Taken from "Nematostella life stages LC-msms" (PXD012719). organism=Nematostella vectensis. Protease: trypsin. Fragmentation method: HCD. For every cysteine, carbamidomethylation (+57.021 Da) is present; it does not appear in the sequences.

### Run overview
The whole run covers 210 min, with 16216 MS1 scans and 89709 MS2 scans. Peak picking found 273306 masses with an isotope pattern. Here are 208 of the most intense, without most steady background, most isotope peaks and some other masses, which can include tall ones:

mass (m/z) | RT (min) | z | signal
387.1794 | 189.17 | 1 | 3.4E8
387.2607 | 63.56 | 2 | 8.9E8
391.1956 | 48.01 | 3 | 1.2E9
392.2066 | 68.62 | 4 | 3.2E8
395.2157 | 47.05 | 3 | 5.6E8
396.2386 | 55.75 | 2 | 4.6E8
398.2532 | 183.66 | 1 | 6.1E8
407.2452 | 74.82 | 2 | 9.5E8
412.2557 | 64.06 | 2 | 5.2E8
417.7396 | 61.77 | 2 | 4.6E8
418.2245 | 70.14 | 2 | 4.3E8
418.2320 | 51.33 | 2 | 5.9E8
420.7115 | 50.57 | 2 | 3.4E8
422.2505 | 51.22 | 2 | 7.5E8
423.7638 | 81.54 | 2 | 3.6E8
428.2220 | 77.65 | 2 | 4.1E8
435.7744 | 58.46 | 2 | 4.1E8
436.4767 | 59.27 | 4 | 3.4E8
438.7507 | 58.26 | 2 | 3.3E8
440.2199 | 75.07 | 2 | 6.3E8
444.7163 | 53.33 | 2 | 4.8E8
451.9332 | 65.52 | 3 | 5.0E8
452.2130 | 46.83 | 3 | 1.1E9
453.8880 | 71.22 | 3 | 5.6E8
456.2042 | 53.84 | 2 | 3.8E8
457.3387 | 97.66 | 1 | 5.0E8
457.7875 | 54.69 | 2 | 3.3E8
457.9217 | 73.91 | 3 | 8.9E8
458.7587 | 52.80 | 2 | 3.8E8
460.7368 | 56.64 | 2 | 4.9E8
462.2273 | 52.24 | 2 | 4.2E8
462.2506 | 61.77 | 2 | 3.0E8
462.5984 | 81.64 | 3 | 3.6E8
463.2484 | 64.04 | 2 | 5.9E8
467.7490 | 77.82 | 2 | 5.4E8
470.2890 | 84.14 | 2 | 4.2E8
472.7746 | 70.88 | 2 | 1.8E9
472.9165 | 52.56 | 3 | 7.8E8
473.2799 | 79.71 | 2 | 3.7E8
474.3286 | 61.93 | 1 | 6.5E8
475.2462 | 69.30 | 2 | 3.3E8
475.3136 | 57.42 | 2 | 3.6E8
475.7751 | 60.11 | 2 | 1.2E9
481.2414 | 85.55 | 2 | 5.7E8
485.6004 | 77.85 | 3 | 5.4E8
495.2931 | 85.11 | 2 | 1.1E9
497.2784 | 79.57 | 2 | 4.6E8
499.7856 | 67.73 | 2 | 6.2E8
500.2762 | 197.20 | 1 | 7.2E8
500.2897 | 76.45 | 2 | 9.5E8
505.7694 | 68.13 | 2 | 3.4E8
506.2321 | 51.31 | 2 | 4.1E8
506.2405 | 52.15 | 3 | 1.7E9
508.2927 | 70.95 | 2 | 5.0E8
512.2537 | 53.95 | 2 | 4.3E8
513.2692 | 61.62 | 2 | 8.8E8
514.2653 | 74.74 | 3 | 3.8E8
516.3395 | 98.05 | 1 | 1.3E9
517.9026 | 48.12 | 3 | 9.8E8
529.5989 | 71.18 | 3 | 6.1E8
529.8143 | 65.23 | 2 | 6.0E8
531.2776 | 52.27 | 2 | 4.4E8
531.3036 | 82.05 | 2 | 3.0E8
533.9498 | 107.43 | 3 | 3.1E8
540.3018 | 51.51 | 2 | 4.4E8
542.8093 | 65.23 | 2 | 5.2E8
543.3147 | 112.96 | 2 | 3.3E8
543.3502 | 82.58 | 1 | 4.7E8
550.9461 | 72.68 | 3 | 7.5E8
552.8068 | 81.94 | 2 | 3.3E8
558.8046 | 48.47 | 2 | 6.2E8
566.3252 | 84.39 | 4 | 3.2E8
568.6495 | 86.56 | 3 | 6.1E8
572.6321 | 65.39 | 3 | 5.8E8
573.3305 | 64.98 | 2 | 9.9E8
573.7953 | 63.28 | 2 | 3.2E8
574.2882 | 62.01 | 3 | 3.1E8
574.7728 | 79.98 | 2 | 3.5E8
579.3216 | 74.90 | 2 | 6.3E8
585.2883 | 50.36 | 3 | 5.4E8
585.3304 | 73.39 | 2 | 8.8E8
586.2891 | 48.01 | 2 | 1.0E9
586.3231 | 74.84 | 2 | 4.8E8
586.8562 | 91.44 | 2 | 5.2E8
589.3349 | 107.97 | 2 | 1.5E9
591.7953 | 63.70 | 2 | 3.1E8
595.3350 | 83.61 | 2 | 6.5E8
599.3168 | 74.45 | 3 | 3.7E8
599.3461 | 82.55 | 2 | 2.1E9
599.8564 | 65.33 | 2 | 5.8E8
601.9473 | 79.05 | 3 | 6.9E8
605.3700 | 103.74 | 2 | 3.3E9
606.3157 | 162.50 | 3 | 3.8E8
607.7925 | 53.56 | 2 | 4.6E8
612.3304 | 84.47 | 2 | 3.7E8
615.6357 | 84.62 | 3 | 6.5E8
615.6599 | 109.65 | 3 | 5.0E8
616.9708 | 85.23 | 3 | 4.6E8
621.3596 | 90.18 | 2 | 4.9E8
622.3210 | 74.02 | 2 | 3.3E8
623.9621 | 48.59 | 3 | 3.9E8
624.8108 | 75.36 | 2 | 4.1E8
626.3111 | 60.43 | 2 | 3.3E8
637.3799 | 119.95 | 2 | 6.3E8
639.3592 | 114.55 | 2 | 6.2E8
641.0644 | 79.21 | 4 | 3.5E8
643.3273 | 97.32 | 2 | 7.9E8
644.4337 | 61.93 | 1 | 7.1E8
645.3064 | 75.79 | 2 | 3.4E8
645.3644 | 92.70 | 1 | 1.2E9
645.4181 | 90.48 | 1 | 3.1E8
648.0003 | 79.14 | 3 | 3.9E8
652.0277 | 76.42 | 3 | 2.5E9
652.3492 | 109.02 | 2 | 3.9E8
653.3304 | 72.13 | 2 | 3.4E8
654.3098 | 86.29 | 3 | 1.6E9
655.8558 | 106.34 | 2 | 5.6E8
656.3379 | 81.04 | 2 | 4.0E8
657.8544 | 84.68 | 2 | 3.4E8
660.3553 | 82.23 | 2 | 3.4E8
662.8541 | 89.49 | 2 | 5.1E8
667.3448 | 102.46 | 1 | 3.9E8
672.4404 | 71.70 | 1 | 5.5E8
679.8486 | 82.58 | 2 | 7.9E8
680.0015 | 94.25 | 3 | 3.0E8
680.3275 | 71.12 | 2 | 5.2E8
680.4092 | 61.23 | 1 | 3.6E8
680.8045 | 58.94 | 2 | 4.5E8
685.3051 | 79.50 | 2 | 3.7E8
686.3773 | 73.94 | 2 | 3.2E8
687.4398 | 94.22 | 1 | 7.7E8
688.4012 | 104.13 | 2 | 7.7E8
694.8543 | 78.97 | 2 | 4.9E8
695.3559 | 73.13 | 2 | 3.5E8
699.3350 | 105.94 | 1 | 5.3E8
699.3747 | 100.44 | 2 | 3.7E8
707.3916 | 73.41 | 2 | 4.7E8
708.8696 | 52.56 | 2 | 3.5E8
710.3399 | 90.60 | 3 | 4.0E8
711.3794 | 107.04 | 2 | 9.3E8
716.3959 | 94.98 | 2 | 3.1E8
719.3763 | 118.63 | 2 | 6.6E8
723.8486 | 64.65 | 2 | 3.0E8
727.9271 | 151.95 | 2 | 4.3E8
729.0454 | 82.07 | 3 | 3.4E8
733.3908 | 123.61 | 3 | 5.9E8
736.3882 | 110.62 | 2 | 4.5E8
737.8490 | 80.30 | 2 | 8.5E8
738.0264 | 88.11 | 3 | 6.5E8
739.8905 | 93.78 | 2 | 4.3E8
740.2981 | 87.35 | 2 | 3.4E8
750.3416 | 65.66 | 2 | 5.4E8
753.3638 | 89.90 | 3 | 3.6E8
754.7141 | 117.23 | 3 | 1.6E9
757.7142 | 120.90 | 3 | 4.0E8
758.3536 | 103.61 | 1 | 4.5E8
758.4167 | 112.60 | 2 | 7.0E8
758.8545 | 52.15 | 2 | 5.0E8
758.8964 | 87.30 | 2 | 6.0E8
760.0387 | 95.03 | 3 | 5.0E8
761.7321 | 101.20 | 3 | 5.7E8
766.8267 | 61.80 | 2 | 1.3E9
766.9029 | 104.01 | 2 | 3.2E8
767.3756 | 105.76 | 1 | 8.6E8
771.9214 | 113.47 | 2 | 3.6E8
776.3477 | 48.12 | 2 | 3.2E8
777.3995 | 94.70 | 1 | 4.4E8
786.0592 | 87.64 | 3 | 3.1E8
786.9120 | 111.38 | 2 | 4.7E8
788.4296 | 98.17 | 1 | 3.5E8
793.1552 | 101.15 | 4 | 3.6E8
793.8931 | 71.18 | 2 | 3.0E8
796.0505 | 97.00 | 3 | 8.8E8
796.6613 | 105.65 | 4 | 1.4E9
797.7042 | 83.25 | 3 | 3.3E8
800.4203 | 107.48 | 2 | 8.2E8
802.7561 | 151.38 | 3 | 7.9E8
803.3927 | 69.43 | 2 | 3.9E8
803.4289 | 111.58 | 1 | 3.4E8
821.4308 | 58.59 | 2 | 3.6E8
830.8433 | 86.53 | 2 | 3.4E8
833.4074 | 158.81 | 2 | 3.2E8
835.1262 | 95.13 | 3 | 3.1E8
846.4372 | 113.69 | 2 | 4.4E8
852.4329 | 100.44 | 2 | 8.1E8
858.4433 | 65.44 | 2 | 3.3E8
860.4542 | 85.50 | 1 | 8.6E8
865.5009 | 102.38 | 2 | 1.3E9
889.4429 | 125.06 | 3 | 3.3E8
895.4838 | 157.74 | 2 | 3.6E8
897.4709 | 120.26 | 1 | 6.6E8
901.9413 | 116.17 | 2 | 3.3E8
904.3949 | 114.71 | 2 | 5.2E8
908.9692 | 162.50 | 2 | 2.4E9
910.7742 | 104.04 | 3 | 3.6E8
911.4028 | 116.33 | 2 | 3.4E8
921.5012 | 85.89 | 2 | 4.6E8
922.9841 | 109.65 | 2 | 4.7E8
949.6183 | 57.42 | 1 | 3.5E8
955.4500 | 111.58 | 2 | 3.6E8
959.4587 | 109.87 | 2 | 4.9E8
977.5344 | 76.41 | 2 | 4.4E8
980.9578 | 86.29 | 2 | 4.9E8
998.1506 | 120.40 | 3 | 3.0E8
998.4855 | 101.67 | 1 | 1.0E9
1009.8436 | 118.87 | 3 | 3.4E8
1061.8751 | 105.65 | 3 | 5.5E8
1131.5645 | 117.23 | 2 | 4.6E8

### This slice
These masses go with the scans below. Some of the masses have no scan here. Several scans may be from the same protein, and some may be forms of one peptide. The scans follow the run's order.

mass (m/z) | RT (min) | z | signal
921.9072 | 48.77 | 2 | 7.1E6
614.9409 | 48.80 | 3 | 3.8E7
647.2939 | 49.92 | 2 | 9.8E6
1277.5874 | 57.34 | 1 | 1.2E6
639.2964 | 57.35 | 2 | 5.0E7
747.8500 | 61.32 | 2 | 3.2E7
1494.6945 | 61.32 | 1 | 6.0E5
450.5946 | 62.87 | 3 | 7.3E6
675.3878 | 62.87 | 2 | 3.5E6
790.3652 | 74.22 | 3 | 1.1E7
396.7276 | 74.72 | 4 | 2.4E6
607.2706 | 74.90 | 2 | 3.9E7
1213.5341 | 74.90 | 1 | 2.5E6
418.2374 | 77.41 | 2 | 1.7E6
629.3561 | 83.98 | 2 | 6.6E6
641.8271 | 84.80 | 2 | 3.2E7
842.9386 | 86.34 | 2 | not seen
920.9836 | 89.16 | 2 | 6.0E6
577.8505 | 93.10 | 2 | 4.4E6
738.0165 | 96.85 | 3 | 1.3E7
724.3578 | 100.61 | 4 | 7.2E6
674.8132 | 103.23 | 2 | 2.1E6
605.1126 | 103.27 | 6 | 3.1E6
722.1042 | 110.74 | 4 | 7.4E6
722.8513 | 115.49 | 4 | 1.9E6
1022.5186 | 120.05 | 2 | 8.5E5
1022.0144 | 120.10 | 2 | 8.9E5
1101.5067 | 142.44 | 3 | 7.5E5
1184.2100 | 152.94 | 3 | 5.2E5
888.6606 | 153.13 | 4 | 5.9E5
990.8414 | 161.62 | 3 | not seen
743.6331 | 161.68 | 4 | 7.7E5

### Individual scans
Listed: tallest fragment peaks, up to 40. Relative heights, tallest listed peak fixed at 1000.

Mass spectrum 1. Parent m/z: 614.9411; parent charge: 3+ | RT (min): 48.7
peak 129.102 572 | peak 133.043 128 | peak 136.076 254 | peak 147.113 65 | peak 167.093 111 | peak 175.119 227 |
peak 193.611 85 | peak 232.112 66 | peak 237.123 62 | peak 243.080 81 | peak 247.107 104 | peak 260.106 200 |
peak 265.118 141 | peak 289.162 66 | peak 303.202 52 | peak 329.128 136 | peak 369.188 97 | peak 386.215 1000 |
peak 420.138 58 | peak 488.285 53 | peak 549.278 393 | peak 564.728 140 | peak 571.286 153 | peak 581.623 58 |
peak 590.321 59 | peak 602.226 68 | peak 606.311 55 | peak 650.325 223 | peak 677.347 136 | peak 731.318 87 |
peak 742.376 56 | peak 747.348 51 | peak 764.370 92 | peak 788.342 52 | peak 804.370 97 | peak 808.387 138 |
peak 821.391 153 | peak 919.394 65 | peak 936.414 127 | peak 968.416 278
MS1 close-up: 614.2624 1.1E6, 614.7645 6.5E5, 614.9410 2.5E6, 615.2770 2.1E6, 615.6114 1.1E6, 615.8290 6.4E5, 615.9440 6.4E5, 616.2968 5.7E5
Potential peptides:
* EYKPACGTDGNTYPNR [99%]
What each peak is: y1 = 175.119 | y2 = 289.162 | y3 = 386.215 | y3++ = 193.611 | y4 = 549.278 | y5 = 650.325 | y6 = 764.370 | y7 = 821.391 | y8 = 936.414 | y3-NH3 = 369.188 | y6-NH3 = 747.348 | y7-NH3 = 804.370 | y8-NH3 = 919.394 | b5-H2O = 571.286 | b6-H2O = 731.318 | b7-H2O = 788.342 | a2 = 265.118 | internal PAC = 329.128 | internal PACGTD = 602.226 | imm. C(cam) = 133.043 | imm. Y = 136.076

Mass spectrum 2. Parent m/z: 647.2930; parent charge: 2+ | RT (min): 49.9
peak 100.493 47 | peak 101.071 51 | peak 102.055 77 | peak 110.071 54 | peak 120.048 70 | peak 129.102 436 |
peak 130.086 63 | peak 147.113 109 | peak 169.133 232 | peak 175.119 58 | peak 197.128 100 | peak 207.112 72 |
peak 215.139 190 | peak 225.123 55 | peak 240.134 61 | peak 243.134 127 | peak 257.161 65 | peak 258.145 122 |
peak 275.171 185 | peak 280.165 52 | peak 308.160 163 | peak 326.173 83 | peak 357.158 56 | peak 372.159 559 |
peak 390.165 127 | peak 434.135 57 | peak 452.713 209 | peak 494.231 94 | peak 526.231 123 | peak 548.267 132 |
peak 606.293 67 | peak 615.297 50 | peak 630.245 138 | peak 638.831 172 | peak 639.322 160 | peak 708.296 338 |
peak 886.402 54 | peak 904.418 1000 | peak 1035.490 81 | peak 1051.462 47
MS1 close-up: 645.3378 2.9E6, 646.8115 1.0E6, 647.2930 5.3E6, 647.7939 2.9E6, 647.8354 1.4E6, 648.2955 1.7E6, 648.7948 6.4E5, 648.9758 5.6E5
Potential peptides:
* ELM(+15.99)PVCGTDQK [99%]
What each peak is: y1 = 147.113 | y2 = 275.171 | y5 = 548.267 | y6 = 708.296 | y8 = 904.418 | y8++ = 452.713 | y9 = 1051.462 | y9++ = 526.231 | b2 = 243.134 | y1-H2O = 129.102 | y1-NH3 = 130.086 | y2-H2O = 257.161 | y2-NH3 = 258.145 | y8-H2O = 886.402 | y9-CH4SO++ = 494.231 | b2-H2O = 225.123 | b3-CH4SO = 326.173 | b3-H2O = 372.159 | a1 = 102.055 | a2 = 215.139 | precursor-CH4SO++ = 615.297 | internal PV-CO = 169.133 | internal PV = 197.128 | internal PVC = 357.158 | internal CGTD = 434.135 | imm. Q = 101.071

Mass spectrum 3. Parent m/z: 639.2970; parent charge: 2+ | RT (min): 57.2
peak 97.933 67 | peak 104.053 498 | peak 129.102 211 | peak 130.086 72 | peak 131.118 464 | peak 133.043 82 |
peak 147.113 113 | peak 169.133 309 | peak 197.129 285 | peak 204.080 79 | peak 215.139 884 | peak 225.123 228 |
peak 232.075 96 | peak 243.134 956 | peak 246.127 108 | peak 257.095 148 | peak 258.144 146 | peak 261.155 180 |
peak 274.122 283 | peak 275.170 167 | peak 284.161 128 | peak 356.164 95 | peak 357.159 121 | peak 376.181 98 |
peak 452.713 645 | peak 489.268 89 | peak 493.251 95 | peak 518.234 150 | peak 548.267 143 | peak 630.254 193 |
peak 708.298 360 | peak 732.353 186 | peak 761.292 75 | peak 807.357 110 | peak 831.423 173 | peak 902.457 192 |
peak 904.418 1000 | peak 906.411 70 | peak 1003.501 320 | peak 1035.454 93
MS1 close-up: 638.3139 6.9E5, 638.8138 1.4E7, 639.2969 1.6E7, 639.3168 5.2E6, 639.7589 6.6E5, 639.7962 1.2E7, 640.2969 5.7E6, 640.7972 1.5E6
Relative to scan 2, this peptide measures about 15.99 Da lighter. The peaks in common include scan 2's b2, y1, y2, y5, y6, y8 and y8++. Moved by the same mass, divided by the ion's charge: that scan's y9 to 1035.454, y9++ to 518.234.
Potential peptides:
* ELMPVCGTDQK [99%]
What each peak is: y1 = 147.113 | y2 = 275.170 | y5 = 548.267 | y6 = 708.298 | y8 = 904.418 | y8++ = 452.713 | y9 = 1035.454 | y9++ = 518.234 | b2 = 243.134 | y1-H2O = 129.102 | y1-NH3 = 130.086 | y2-NH3 = 258.144 | b2-H2O = 225.123 | b3-H2O = 356.164 | a2 = 215.139 | internal PV-CO = 169.133 | internal PV = 197.129 | internal PVC = 357.159 | internal PVCGTD = 630.254 | imm. M = 104.053 | imm. C(cam) = 133.043

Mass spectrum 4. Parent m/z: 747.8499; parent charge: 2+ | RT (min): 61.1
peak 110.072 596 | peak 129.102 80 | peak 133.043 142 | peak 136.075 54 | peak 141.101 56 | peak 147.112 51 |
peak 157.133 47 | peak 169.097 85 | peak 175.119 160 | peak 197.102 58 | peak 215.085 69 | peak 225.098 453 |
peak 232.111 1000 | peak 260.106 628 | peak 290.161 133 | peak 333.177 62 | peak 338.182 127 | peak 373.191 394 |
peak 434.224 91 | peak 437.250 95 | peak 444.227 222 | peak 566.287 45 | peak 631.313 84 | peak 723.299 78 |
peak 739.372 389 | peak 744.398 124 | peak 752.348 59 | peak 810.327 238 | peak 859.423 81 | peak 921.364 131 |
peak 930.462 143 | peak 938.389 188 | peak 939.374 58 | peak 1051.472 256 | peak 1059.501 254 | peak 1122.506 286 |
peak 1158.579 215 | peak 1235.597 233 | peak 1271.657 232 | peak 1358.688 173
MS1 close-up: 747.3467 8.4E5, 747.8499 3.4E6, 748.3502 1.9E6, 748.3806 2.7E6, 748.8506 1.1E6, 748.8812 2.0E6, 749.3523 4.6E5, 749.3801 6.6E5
Potential peptides:
* CVLAIQSCETGEK [99%]
What each peak is: y1 = 147.112 | y3 = 333.177 | y4 = 434.224 | y6 = 723.299 | y7 = 810.327 | y8 = 938.389 | y9 = 1051.472 | y10 = 1122.506 | y11 = 1235.597 | b2 = 260.106 | b3 = 373.191 | b4 = 444.227 | y1-H2O = 129.102 | y8-NH3 = 921.364 | a1 = 133.043 | a2 = 232.111
Likely interfering peptide: HSLVEADIAAQADR (2+, m/z 748.38): y1 = 175.119 | b2 = 225.098 | b3 = 338.182 | b4 = 437.250 | y6 = 631.313 | y7 = 744.398 | y8 = 859.423 | y9 = 930.462 | y10 = 1059.501 | y11 = 1158.579 | y12 = 1271.657 | y13 = 1358.688

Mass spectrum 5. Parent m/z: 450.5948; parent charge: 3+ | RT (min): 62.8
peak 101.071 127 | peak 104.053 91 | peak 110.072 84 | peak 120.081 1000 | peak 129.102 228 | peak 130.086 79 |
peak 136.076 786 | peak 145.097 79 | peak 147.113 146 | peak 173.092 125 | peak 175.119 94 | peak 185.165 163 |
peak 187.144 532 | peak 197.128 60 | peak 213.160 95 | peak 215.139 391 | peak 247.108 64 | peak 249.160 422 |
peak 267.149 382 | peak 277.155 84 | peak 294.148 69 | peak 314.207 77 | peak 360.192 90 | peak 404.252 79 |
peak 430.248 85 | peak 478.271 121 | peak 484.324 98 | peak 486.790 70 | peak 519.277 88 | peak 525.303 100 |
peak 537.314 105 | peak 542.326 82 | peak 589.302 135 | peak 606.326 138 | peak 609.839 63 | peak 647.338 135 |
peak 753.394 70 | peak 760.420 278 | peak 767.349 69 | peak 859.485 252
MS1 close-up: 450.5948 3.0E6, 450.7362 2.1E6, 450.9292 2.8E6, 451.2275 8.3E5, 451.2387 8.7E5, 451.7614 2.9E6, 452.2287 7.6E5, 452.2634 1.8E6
Potential peptides:
* LYTLVIQDKEK [99%]
What each peak is: y1 = 147.113 | y3 = 404.252 | y4 = 519.277 | y5 = 647.338 | y6 = 760.420 | y7 = 859.485 | y7++ = 430.248 | y8++ = 486.790 | y9++ = 537.314 | b2 = 277.155 | y1-H2O = 129.102 | y1-NH3 = 130.086 | y10-H2O++ = 609.839 | b3-H2O = 360.192 | a2 = 249.160 | internal TLV = 314.207 | imm. Q = 101.071 | imm. Y = 136.076

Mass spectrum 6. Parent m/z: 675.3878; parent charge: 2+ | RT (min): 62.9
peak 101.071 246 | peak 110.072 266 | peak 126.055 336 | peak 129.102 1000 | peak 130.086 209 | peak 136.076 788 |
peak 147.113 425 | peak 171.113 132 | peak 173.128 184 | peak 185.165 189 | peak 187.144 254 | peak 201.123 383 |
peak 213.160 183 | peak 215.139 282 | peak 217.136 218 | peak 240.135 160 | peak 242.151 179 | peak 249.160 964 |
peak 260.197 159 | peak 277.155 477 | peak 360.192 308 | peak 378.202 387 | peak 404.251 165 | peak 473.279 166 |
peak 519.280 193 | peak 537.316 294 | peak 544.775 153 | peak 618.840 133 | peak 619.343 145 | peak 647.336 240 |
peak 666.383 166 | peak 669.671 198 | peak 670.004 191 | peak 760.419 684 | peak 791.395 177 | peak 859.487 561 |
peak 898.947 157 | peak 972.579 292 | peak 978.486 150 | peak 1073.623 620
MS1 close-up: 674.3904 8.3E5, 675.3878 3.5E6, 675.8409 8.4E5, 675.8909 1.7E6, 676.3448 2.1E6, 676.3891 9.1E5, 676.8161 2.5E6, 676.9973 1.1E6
The same neutral mass as scan 5, in a different charge state and at about the same time. Shared peaks include scan 5's b2, y1, y3, y4, y5, y6, y7 and y9++.
Potential peptides:
* LYTLVIQDKEK [99%]
What each peak is: y1 = 147.113 | y3 = 404.251 | y4 = 519.280 | y5 = 647.336 | y6 = 760.419 | y7 = 859.487 | y8 = 972.579 | y9 = 1073.623 | y9++ = 537.316 | y10++ = 618.840 | b2 = 277.155 | b3 = 378.202 | y1-H2O = 129.102 | y1-NH3 = 130.086 | b3-H2O = 360.192 | b4-H2O = 473.279 | a2 = 249.160 | precursor-H2O++ = 666.383 | internal LV-CO = 185.165 | internal TL-CO = 187.144 | internal LV = 213.160 | internal TL = 215.139 | internal IQ = 242.151 | imm. Q = 101.071 | imm. Y = 136.076 | y10++ isotope = 619.343

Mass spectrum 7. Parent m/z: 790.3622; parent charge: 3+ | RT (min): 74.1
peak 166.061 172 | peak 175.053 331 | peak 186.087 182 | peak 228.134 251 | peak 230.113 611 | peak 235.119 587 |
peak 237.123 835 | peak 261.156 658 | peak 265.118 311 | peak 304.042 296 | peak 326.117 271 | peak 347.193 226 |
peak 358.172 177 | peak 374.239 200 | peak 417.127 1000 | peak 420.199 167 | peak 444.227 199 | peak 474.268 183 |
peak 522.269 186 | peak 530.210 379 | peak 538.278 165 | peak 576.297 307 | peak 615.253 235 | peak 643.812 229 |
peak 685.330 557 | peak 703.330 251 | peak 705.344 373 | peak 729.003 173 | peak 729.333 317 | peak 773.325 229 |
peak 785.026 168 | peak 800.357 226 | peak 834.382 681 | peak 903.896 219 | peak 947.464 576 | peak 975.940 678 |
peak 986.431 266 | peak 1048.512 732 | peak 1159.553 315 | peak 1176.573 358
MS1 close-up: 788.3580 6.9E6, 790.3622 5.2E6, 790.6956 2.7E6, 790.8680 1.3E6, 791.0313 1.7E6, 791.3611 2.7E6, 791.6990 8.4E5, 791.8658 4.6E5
Potential peptides:
* TYANLCNLEVEACKPENTDK [60%]
What each peak is: y6 = 703.330 | y15++ = 903.896 | b2 = 265.118 | y4-H2O++ = 230.113 | a2 = 237.123

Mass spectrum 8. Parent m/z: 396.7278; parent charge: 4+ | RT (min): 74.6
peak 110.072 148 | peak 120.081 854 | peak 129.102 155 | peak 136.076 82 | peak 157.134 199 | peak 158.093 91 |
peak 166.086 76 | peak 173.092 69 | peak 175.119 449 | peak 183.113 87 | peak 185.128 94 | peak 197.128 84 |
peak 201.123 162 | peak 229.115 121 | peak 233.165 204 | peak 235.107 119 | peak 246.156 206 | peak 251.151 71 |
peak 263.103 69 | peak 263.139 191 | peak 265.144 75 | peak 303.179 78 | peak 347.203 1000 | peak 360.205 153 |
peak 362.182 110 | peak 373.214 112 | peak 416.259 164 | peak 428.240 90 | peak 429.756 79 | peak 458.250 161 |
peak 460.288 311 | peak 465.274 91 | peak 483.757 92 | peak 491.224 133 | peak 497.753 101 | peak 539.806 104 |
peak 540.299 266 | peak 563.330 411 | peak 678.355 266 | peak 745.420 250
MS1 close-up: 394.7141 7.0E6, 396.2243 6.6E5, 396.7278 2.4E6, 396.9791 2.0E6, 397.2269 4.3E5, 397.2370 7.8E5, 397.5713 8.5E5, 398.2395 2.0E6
Potential peptides:
* QIHEIKDFLITAR [90%]
What each peak is: y1 = 175.119 | y2 = 246.156 | y3 = 347.203 | y4 = 460.288 | y1-NH3 = 158.093 | b3-NH3 = 362.182 | b4-NH3 = 491.224 | b8-NH3++ = 497.753 | internal TA = 173.092 | internal DF-CO = 235.107 | internal IH = 251.151 | internal DF = 263.103 | imm. H = 110.072 | imm. F = 120.081

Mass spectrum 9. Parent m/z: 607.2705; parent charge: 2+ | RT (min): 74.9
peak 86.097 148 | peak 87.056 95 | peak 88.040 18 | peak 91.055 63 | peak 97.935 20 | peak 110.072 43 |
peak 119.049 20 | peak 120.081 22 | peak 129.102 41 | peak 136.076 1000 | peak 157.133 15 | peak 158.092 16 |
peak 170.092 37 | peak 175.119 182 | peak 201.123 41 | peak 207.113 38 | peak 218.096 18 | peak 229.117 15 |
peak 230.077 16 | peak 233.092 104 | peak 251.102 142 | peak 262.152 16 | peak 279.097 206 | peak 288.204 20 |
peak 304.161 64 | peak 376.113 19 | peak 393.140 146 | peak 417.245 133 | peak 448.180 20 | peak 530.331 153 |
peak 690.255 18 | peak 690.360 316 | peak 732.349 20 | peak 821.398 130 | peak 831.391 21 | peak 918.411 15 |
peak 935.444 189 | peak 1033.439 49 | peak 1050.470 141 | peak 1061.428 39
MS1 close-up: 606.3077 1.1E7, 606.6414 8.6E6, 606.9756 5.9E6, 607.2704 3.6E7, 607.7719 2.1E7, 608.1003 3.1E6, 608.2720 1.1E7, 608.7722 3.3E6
Potential peptides:
* YDNMCLLER [99%]
What each peak is: y1 = 175.119 | y2 = 304.161 | y3 = 417.245 | y4 = 530.331 | y5 = 690.360 | y6 = 821.398 | y7 = 935.444 | y8 = 1050.470 | b2 = 279.097 | b3 = 393.140 | y1-NH3 = 158.092 | y7-NH3 = 918.411 | y8-NH3 = 1033.439 | b3-NH3 = 376.113 | a2 = 251.102 | internal DN = 230.077 | imm. L/I = 86.097 | imm. N = 87.056 | imm. D = 88.040 | imm. Y = 136.076

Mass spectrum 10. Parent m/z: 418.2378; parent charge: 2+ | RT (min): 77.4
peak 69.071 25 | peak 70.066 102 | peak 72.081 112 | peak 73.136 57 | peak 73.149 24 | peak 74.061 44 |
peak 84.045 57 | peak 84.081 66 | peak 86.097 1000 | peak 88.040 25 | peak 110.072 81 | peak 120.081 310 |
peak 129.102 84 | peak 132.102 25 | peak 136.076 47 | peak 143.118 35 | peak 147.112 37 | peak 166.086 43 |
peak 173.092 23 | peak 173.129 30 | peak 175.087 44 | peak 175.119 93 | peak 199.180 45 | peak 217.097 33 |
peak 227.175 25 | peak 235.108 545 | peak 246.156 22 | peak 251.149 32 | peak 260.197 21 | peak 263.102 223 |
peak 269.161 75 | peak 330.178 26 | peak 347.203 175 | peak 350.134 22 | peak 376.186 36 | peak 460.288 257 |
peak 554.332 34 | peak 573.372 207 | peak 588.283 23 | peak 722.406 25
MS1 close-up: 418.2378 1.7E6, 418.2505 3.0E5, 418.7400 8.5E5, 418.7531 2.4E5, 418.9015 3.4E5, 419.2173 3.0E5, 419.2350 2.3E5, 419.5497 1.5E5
Against scan 8, this peptide measures about 748.42 Da lighter. Recurring here: that scan's y1, y2, y3 and y4.
Potential peptides:
* DFLITAR [95%]
What each peak is: y1 = 175.119 | y2 = 246.156 | y3 = 347.203 | y4 = 460.288 | y5 = 573.372 | b2 = 263.102 | b3 = 376.186 | y3-NH3 = 330.178 | a1 = 88.040 | a2 = 235.108 | internal TA = 173.092 | internal LI-CO = 199.180 | internal LI = 227.175 | imm. T = 74.061 | imm. L/I = 86.097 | imm. F = 120.081

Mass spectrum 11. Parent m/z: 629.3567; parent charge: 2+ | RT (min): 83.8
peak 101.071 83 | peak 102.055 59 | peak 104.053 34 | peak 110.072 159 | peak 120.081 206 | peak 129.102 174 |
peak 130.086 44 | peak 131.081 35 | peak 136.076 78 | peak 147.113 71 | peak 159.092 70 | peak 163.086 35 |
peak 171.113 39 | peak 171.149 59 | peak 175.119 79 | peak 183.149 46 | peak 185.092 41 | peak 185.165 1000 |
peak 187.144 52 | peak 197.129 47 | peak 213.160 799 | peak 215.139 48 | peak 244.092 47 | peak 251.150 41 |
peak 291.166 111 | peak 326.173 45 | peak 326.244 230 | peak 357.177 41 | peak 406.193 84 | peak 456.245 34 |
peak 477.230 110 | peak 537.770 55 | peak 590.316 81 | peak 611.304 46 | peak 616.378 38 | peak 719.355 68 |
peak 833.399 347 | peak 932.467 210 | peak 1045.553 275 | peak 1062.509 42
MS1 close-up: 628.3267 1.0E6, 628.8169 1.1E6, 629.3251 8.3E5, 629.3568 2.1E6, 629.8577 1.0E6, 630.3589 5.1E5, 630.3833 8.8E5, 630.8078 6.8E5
Potential peptides:
* LVLVNELADGSK [99%]
What each peak is: y1 = 147.113 | y3 = 291.166 | y4 = 406.193 | y5 = 477.230 | y6 = 590.316 | y7 = 719.355 | y8 = 833.399 | y9 = 932.467 | y10 = 1045.553 | b2 = 213.160 | b3 = 326.244 | y1-H2O = 129.102 | y1-NH3 = 130.086 | a2 = 185.165 | internal NE = 244.092 | internal NEL = 357.177 | internal LVNE = 456.245 | imm. E = 102.055

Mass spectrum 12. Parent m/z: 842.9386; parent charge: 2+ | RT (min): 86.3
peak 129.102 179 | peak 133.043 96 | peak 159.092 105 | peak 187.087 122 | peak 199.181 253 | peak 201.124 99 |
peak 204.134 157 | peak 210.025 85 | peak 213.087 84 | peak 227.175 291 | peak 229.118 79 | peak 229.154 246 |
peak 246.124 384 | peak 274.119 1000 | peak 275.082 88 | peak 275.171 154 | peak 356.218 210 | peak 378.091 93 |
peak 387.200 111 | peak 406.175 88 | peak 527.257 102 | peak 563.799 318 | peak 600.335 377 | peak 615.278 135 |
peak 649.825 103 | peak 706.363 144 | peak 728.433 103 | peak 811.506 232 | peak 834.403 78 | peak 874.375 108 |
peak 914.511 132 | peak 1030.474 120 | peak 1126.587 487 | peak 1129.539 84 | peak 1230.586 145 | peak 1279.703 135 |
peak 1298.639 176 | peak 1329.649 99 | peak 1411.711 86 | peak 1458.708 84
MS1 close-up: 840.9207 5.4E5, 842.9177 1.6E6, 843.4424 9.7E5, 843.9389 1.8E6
Potential peptides:
* LLEVTVRPDAGQCNL [99%]
What each peak is: y3 = 406.175 | y8 = 874.375 | y9 = 1030.474 | y10 = 1129.539 | y11 = 1230.586 | y12 = 1329.649 | y13 = 1458.708 | b2 = 227.175 | b3 = 356.218 | b7 = 811.506 | b12 = 1279.703 | y2-NH3 = 229.118 | a2 = 199.181 | imm. C(cam) = 133.043

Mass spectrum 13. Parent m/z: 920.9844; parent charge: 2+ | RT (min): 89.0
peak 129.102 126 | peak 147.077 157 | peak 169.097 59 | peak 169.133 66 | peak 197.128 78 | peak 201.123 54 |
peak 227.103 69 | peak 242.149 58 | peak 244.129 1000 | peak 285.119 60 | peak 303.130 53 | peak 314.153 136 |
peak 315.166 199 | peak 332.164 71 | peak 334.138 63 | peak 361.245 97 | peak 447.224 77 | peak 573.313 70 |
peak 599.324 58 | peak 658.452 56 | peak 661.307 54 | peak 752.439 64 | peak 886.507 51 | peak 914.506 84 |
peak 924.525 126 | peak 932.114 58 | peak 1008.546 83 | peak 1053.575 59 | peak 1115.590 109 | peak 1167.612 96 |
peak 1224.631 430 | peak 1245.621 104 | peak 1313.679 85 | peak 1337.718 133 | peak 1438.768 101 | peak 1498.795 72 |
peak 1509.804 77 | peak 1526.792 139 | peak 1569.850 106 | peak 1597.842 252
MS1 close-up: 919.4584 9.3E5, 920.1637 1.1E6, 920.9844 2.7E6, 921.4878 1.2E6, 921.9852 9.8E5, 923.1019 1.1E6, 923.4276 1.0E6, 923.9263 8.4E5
Potential peptides:
* MSLATLGNETARPAIAPQ [99%]
What each peak is: y1 = 147.077 | y2 = 244.129 | y3 = 315.166 | y7 = 752.439 | y9 = 924.525 | y10 = 1053.575 | y11 = 1167.612 | y12 = 1224.631 | y13 = 1337.718 | y14 = 1438.768 | y15 = 1509.804 | b3 = 332.164 | b12 = 1245.621 | b15 = 1526.792 | b16 = 1597.842 | y2-NH3 = 227.103 | b3-H2O = 314.153 | b6-H2O = 599.324 | a15 = 1498.795 | a16 = 1569.850 | internal PA = 169.097 | internal SL = 201.123

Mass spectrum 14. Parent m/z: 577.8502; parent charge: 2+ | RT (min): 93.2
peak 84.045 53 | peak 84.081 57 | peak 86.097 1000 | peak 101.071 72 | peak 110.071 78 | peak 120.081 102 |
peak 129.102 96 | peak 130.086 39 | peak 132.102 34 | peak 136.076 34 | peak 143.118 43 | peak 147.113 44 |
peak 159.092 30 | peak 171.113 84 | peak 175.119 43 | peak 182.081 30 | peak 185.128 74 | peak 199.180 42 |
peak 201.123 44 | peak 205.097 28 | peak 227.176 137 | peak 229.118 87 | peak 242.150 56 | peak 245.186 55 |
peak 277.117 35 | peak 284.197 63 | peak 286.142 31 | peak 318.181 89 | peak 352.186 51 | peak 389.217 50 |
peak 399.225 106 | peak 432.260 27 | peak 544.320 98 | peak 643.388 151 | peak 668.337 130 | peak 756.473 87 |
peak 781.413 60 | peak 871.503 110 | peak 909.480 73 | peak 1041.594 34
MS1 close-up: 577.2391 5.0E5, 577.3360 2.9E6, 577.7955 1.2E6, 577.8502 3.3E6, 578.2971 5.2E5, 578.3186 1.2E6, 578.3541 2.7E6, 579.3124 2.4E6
Potential peptides:
* LGLDIVQIQR [99%]
What each peak is: y1 = 175.119 | y4 = 544.320 | y5 = 643.388 | y6 = 756.473 | y7 = 871.503 | b2 = 171.113 | b3 = 284.197 | b4 = 399.225 | a2 = 143.118 | internal LD-CO = 201.123 | internal LD = 229.118 | internal QI = 242.150 | internal GLD = 286.142 | imm. Q-NH3 = 84.045 | imm. L/I = 86.097 | imm. Q = 101.071

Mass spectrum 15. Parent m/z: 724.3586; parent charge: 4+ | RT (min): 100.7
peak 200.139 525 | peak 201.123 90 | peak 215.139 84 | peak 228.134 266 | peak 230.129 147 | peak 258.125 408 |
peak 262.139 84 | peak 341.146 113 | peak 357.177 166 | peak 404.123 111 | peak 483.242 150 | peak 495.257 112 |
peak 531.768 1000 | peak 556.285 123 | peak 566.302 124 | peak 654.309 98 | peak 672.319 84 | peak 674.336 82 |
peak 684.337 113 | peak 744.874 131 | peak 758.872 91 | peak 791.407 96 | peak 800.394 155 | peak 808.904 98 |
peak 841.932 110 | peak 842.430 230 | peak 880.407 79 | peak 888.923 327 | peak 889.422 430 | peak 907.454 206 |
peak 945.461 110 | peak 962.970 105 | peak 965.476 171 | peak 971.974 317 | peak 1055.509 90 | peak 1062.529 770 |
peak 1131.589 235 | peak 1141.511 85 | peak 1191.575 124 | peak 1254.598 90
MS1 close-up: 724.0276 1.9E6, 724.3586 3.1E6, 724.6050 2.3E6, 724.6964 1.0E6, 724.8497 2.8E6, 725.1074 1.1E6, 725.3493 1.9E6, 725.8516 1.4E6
Potential peptides:
* EQTLEAIGYICQDIEPEHLVSHANK [90%]
What each peak is: y5 = 556.285 | y10 = 1131.589 | y10++ = 566.302 | y13++ = 744.874 | y14++ = 808.904 | y15++ = 888.923 | y16++ = 945.461 | y18++ = 1055.509 | b6 = 672.319 | b8 = 842.430 | y14-NH3++ = 800.394 | y15-NH3++ = 880.407 | b3-H2O = 341.146 | b6-H2O = 654.309 | precursor+++ = 965.476 | internal QDI = 357.177 | internal CQD = 404.123 | y15++ isotope = 889.422

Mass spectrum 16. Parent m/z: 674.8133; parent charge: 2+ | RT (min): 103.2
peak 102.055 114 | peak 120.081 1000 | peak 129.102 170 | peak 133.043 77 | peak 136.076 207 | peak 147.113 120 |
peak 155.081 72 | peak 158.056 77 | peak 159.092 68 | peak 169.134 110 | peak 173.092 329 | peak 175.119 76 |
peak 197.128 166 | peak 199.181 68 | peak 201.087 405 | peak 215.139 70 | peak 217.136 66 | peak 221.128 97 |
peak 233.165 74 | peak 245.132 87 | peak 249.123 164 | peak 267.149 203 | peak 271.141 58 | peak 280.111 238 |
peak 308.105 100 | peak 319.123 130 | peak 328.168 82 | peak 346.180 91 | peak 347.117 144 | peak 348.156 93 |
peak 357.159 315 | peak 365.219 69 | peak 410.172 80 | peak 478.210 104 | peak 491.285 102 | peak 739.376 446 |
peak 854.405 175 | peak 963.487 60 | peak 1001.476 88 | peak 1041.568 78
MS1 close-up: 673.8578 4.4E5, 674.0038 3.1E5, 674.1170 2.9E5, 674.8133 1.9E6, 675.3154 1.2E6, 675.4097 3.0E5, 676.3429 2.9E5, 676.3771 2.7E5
Potential peptides:
* AEFFDPNYFAK [99%]
What each peak is: y1 = 147.113 | y3 = 365.219 | y6 = 739.376 | y7 = 854.405 | y8 = 1001.476 | b2 = 201.087 | b3 = 348.156 | y1-H2O = 129.102 | a2 = 173.092 | internal FFD = 410.172 | imm. E = 102.055 | imm. F = 120.081 | imm. Y = 136.076

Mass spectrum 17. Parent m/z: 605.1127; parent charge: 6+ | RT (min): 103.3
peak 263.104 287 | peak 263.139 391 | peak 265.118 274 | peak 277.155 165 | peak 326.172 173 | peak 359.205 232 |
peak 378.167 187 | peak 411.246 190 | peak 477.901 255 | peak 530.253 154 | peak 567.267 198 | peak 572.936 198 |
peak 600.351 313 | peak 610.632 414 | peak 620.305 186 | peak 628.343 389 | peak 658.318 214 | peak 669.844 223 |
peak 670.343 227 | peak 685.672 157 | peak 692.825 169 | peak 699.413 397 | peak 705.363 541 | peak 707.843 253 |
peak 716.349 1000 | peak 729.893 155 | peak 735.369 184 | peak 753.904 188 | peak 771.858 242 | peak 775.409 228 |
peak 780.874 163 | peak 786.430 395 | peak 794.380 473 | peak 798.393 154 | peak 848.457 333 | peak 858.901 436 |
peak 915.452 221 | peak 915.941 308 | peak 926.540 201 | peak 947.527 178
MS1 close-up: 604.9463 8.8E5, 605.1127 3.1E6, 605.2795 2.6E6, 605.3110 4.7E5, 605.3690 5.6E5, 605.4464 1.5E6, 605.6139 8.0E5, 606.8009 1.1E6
Potential peptides:
* EYYSEADASHCIQQIIESVQHCHTNNVVHR isolated at M+1 [60%]
What each peak is: y3 = 411.246 | y8+++ = 326.172 | y13++ = 794.380 | y14++ = 858.901 | y14+++ = 572.936 | y15++ = 915.452 | y15+++ = 610.632 | a2 = 265.118

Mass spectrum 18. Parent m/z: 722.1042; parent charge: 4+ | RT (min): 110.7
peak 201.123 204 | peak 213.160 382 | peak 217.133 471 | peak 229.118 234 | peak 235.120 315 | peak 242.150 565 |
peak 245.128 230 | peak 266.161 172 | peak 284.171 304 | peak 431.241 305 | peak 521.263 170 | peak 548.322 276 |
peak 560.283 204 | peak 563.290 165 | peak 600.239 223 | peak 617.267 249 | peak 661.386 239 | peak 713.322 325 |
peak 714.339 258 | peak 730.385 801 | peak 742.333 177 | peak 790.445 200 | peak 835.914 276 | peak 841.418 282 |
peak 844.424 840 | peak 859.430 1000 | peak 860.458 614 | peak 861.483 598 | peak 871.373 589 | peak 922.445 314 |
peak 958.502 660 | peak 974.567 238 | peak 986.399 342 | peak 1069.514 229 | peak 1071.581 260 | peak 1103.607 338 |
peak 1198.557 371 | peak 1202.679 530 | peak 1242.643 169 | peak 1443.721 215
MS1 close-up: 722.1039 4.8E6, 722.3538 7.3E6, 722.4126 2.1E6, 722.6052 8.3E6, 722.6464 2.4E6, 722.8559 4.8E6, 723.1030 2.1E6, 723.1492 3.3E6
Potential peptides:
* LVDPHVTCFEPFSNGNLVEGLEFHK [99%]
What each peak is: y2 = 284.171 | y3 = 431.241 | y4 = 560.283 | y6 = 730.385 | y7 = 859.430 | y8 = 958.502 | y9 = 1071.581 | y11 = 1242.643 | y13 = 1443.721 | y15++ = 844.424 | y15+++ = 563.290 | b2 = 213.160 | b8 = 922.445 | b9 = 1069.514 | b10 = 1198.557 | y2-H2O = 266.161 | y7-H2O = 841.418 | y15-NH3++ = 835.914 | internal VT = 201.123 | internal PF-CO = 217.133 | internal VE = 229.118 | internal PH = 235.120 | internal PF = 245.128 | internal PFSNGN = 617.267 | internal PHVTCF = 742.333

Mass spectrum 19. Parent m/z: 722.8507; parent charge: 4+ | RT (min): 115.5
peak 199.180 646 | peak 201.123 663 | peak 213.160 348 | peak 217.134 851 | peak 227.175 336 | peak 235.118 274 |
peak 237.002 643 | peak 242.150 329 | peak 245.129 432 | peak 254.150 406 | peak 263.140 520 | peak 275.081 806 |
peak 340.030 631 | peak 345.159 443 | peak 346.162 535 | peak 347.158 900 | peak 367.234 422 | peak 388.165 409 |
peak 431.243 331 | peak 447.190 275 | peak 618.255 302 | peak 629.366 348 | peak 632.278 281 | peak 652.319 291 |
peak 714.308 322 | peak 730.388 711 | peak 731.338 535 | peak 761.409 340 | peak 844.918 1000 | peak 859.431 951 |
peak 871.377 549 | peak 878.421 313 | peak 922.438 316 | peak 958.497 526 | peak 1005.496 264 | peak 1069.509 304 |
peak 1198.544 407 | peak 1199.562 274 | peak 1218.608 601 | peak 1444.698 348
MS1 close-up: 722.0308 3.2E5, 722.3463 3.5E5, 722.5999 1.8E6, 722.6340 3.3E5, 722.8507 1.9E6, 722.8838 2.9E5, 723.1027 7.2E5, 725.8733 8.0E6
Potential peptides:
* LVDPHVTCFEPFSN(+0.98)GNLVEGLEFHK isolated at M+2 [75%]
* LVDPHVTCFEPFSNGN(+0.98)LVEGLEFHK isolated at M+2 [15%]
What each peak is for the leading candidate: y3 = 431.243 | y6 = 730.388 | y7 = 859.431 | y8 = 958.497 | y13 = 1444.698 | y15++ = 844.918 | b2 = 213.160 | b8 = 922.438 | b9 = 1069.509 | b10 = 1198.544 | internal PFSN(+0.98)GN = 618.255

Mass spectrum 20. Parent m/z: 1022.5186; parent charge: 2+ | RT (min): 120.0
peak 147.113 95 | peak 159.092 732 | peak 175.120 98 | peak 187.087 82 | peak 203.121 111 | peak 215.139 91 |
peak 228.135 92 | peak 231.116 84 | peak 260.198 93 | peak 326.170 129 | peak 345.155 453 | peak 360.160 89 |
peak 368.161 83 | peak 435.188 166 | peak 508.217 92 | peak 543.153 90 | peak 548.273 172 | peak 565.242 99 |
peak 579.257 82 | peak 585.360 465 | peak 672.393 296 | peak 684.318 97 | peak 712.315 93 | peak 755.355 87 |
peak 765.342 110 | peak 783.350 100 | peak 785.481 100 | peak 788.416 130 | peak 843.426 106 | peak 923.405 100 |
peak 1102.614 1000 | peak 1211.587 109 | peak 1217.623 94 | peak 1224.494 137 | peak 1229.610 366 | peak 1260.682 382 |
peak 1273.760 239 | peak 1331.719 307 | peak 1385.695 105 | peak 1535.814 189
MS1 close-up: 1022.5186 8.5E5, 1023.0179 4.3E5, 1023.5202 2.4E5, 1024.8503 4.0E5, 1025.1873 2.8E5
Potential peptides:
* TGWYGFAGTPGYLSPEVLK isolated at M+1 [99%]
What each peak is: y1 = 147.113 | y2 = 260.198 | y5 = 585.360 | y6 = 672.393 | y7 = 785.481 | y10 = 1102.614 | y12 = 1260.682 | y13 = 1331.719 | y15 = 1535.814 | b3 = 345.155 | b4 = 508.217 | b5 = 565.242 | b6 = 712.315 | b7 = 783.350 | b7-H2O = 765.342 | b9-H2O = 923.405 | a6 = 684.318 | a7 = 755.355 | internal PEV = 326.170 | internal YGF = 368.161 | imm. W = 159.092

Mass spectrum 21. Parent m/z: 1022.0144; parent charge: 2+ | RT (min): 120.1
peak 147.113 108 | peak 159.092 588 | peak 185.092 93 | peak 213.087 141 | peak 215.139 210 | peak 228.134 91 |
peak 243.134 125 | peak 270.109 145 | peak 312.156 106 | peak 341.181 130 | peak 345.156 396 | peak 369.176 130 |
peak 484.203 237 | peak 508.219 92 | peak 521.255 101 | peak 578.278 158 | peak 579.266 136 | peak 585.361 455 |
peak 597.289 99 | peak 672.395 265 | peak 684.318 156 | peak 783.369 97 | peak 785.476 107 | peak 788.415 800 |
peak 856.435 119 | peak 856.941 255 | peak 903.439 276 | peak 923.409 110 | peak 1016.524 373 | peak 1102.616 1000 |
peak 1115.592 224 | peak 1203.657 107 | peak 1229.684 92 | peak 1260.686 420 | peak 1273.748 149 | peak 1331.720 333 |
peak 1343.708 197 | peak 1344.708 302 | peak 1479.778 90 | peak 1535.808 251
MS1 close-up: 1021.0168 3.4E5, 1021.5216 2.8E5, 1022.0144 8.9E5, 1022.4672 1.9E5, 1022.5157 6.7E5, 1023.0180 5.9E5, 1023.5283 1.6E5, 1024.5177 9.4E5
Potential peptides:
* TGWYGFAGTPGYLSPEVLK [99%]
What each peak is: y1 = 147.113 | y5 = 585.361 | y6 = 672.395 | y7 = 785.476 | y10 = 1102.616 | y11 = 1203.657 | y12 = 1260.686 | y13 = 1331.720 | y15 = 1535.808 | b3 = 345.156 | b4 = 508.219 | b9-H2O = 923.409 | internal SP = 185.092 | imm. W = 159.092

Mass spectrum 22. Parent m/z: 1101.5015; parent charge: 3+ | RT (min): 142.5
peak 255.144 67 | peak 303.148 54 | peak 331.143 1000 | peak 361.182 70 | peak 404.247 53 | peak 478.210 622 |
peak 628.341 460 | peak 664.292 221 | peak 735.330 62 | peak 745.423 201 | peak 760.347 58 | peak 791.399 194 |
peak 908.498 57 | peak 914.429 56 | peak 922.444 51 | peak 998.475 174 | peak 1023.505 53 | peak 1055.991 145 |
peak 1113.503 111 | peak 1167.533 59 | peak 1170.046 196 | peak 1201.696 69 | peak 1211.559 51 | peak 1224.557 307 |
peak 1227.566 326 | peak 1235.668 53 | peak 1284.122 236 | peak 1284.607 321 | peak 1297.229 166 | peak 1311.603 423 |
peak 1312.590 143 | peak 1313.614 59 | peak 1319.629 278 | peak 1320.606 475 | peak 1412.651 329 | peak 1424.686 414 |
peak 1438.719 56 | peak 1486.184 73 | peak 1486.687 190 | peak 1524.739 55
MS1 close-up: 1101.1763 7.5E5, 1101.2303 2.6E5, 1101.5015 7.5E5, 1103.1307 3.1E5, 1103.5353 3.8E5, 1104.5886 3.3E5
Potential peptides:
* AACKDDGLMLAHEGPCPTSDFPRPICCPK isolated at M+2 [60%]
What each peak is: y19++ = 1113.503 | y20++ = 1170.046 | y23++ = 1320.606 | b13 = 1412.651 | b14++ = 735.330 | b24++ = 1312.590 | y23-H2O++ = 1311.603

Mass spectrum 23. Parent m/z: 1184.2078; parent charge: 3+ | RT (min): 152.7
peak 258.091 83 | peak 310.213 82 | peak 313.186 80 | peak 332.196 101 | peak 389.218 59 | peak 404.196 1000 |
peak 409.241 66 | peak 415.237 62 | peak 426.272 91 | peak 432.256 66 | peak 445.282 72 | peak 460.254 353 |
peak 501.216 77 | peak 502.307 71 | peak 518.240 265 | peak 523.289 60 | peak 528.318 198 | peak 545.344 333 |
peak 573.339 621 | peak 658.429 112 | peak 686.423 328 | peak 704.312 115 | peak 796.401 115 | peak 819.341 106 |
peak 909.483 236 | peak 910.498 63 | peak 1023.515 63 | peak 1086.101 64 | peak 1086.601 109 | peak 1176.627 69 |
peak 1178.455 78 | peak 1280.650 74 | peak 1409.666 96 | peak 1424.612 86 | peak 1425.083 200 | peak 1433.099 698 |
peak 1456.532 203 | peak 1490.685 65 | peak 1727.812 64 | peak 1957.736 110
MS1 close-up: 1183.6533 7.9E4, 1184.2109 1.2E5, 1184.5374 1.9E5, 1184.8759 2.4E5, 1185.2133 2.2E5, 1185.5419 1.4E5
Potential peptides:
* GALAFLIPPITNCLINQEEYDDEDDWNPCK [90%]
What each peak is: y3 = 404.196 | y4 = 518.240 | y5 = 704.312 | y6 = 819.341 | y9 = 1178.455 | y11 = 1456.532 | y23++ = 1433.099 | b4 = 313.186 | b5 = 460.254 | b6 = 573.339 | b7 = 686.423 | y4-NH3 = 501.216 | a6 = 545.344 | a7 = 658.429 | internal PC = 258.091 | internal LAF = 332.196 | internal PPIT = 409.241 | internal LAFL = 445.282 | internal PPITN = 523.289

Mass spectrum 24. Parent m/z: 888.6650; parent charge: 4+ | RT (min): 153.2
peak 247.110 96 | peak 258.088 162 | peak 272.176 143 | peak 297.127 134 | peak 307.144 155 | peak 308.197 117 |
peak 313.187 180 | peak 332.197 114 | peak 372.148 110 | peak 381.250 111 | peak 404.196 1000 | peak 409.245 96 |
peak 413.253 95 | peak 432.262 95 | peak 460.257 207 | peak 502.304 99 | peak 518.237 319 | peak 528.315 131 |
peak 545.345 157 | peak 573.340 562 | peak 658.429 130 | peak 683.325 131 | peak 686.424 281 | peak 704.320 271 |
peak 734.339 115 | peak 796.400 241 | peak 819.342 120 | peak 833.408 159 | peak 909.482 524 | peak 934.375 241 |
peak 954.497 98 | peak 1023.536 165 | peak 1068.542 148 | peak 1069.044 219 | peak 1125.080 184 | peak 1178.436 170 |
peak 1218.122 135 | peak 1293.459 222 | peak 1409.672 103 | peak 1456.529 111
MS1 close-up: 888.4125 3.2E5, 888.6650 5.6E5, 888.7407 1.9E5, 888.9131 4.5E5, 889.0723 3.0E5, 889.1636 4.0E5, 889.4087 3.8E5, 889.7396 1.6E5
Potential peptides:
* GALAFLIPPITNCLINQEEYDDEDDWNPCK isolated at M+1 [80%]
What each peak is: y2 = 307.144 | y3 = 404.196 | y4 = 518.237 | y5 = 704.320 | y6 = 819.342 | y7 = 934.375 | y9 = 1178.436 | y10 = 1293.459 | y11 = 1456.529 | b4 = 313.187 | b5 = 460.257 | b6 = 573.340 | b7 = 686.424 | a5 = 432.262 | a6 = 545.345 | a7 = 658.429 | internal IPP = 308.197 | internal LAF = 332.197 | internal NQE = 372.148 | internal PPIT = 409.245

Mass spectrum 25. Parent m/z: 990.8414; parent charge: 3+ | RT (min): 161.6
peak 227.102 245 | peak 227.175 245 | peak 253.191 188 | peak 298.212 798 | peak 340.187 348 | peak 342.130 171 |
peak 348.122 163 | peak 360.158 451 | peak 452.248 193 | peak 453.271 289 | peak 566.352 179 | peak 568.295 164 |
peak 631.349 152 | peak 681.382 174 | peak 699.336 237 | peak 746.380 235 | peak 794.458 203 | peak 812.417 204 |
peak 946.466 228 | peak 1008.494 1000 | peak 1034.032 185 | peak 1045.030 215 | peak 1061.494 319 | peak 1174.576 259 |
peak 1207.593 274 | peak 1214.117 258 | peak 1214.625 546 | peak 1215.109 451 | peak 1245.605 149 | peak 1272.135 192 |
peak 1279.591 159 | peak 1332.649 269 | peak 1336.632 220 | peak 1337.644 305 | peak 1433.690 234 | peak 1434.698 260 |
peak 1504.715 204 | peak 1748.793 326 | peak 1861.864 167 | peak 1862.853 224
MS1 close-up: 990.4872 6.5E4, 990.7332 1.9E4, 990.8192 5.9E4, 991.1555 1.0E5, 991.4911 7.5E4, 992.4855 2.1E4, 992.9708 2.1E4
Potential peptides:
* ALLMDPEILLLDEATSALDAESEHFVK [90%]
What each peak is: y6 = 746.380 | y8 = 946.466 | y9 = 1061.494 | y10 = 1174.576 | y11 = 1245.605 | y12 = 1332.649 | y13 = 1433.690 | y14 = 1504.715 | y16 = 1748.793 | y17 = 1861.864 | y22++ = 1214.117 | b3 = 298.212 | internal PEI = 340.187 | internal DPE = 342.130 | internal LMD = 360.158 | internal PEIL = 453.271 | internal PEILL = 566.352 | y22++ isotope = 1214.625 | y13 isotope = 1434.698 | y17 isotope = 1862.853

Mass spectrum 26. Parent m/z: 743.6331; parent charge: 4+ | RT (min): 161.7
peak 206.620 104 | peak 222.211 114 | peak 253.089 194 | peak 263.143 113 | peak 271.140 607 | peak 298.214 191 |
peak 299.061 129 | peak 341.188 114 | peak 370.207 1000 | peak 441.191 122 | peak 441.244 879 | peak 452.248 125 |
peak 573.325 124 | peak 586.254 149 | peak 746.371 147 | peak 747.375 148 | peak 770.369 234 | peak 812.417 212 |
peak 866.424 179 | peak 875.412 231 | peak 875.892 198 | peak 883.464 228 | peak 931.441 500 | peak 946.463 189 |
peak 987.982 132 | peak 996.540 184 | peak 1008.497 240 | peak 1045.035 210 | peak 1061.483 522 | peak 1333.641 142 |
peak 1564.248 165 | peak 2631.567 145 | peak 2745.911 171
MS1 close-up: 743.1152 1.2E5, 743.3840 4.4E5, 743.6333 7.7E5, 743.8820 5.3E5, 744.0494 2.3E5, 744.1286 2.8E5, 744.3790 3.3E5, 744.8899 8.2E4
Potential peptides:
* ALLMDPEILLLDEATSALDAESEHFVK isolated at M+1 [90%]
What each peak is: y6 = 746.371 | y7 = 875.412 | y8 = 946.463 | y9 = 1061.483 | y17++ = 931.441 | y18++ = 987.982 | b3 = 298.214 | b7 = 770.369 | b8 = 883.464 | b9 = 996.540 | y6 isotope = 747.375

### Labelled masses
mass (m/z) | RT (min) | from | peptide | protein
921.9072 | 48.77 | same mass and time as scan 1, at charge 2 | EYKPACGTDGNTYPNR | Kazal-like domain-containing protein (A7SCV8)
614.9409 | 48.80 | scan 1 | EYKPACGTDGNTYPNR | Kazal-like domain-containing protein (A7SCV8)
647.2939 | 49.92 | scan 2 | ELM(+15.99)PVCGTDQK | Kazal-like domain-containing protein (A7SCV8)
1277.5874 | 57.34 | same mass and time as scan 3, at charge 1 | ELMPVCGTDQK | Kazal-like domain-containing protein (A7SCV8)
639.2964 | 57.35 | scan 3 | ELMPVCGTDQK | Kazal-like domain-containing protein (A7SCV8)
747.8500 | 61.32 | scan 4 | CVLAIQSCETGEK | Kazal-like domain-containing protein (A7SCV8)
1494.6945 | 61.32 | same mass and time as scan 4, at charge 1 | CVLAIQSCETGEK | Kazal-like domain-containing protein (A7SCV8)
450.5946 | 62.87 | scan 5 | LYTLVIQDKEK | Large ribosomal subunit protein eL38 (A7RKV4)
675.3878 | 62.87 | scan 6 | LYTLVIQDKEK | Large ribosomal subunit protein eL38 (A7RKV4)
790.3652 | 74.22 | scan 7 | TYANLCNLEVEACKPENTDK (uncertain) | Kazal-like domain-containing protein (A7SCV8), if the peptide is right
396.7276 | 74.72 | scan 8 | QIHEIKDFLITAR | Large ribosomal subunit protein eL38 (A7RKV4)
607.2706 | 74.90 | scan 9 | YDNMCLLER | Kazal-like domain-containing protein (A7SCV8)
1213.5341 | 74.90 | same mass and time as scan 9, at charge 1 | YDNMCLLER | Kazal-like domain-containing protein (A7SCV8)
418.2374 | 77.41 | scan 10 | DFLITAR | Large ribosomal subunit protein eL38 (A7RKV4)
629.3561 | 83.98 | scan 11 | LVLVNELADGSK | Importin N-terminal domain-containing protein (A7RWP4)
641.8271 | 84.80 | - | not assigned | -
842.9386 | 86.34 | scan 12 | LLEVTVRPDAGQCNL | Importin N-terminal domain-containing protein (A7RWP4)
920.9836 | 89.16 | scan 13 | MSLATLGNETARPAIAPQ | Importin N-terminal domain-containing protein (A7RWP4)
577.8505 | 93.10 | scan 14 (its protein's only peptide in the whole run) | LGLDIVQIQR | TGF-beta-activated kinase 1 and MAP3K7-binding protein 1 (A7RJP0) (rests on one peptide)
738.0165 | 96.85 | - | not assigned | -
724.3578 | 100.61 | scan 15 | EQTLEAIGYICQDIEPEHLVSHANK | Importin N-terminal domain-containing protein (A7RWP4)
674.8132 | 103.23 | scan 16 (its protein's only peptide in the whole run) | AEFFDPNYFAK | alpha-L-fucosidase (A7T381) (rests on one peptide)
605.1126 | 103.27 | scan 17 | EYYSEADASHCIQQIIESVQHCHTNNVVHR isolated at M+1 (uncertain) | calcium/calmodulin-dependent protein kinase (A7T0H5), if the peptide is right
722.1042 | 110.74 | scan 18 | LVDPHVTCFEPFSNGNLVEGLEFHK | calcium/calmodulin-dependent protein kinase (A7T0H5)
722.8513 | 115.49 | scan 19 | LVDPHVTCFEPFSN(+0.98)GNLVEGLEFHK isolated at M+2 (uncertain) | calcium/calmodulin-dependent protein kinase (A7T0H5)
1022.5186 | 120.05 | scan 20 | TGWYGFAGTPGYLSPEVLK isolated at M+1 | calcium/calmodulin-dependent protein kinase (A7T0H5)
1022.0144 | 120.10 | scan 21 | TGWYGFAGTPGYLSPEVLK | calcium/calmodulin-dependent protein kinase (A7T0H5)
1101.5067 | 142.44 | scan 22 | AACKDDGLMLAHEGPCPTSDFPRPICCPK isolated at M+2 (uncertain) | Kazal-like domain-containing protein (A7SCV8), if the peptide is right
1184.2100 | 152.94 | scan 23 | GALAFLIPPITNCLINQEEYDDEDDWNPCK | Importin N-terminal domain-containing protein (A7RWP4)
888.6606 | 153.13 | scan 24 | GALAFLIPPITNCLINQEEYDDEDDWNPCK isolated at M+1 (uncertain) | Importin N-terminal domain-containing protein (A7RWP4), if the peptide is right
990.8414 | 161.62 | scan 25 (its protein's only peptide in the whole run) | ALLMDPEILLLDEATSALDAESEHFVK | Uncharacterized protein (A7S348) (rests on one peptide)
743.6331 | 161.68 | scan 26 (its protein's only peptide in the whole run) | ALLMDPEILLLDEATSALDAESEHFVK isolated at M+1 | Uncharacterized protein (A7S348) (rests on one peptide)

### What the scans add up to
- Scans 1, 2, 3, 4 and 9: 4 peptides of Kazal-like domain-containing protein (NEMVEDRAFT_v1g113651, A7SCV8). These scans cover residues 16-26, 28-36 and 122-150 of its 244 residues. Scans 7 and 22 may belong here too.
- Scans 5, 6, 8 and 10: 3 peptides of Large ribosomal subunit protein eL38 (NEMVEDRAFT_v1g226298, A7RKV4). These scans cover residues 4-16 and 42-52 of its 70 residues.
- Scans 11, 12, 13, 15 and 23: 5 peptides of Importin N-terminal domain-containing protein (NEMVEDRAFT_v1g182805, A7RWP4). These scans cover residues 38-49, 94-111, 147-171, 316-345 and 509-523 of its 875 residues. Scan 24 may belong here too.
- Scans 18, 19, 20 and 21: 2 peptides of calcium/calmodulin-dependent protein kinase (NEMVEDRAFT_v1g220432, A7T0H5). These scans cover residues 168-186 and 370-394 of its 472 residues. Scan 17 may belong here too.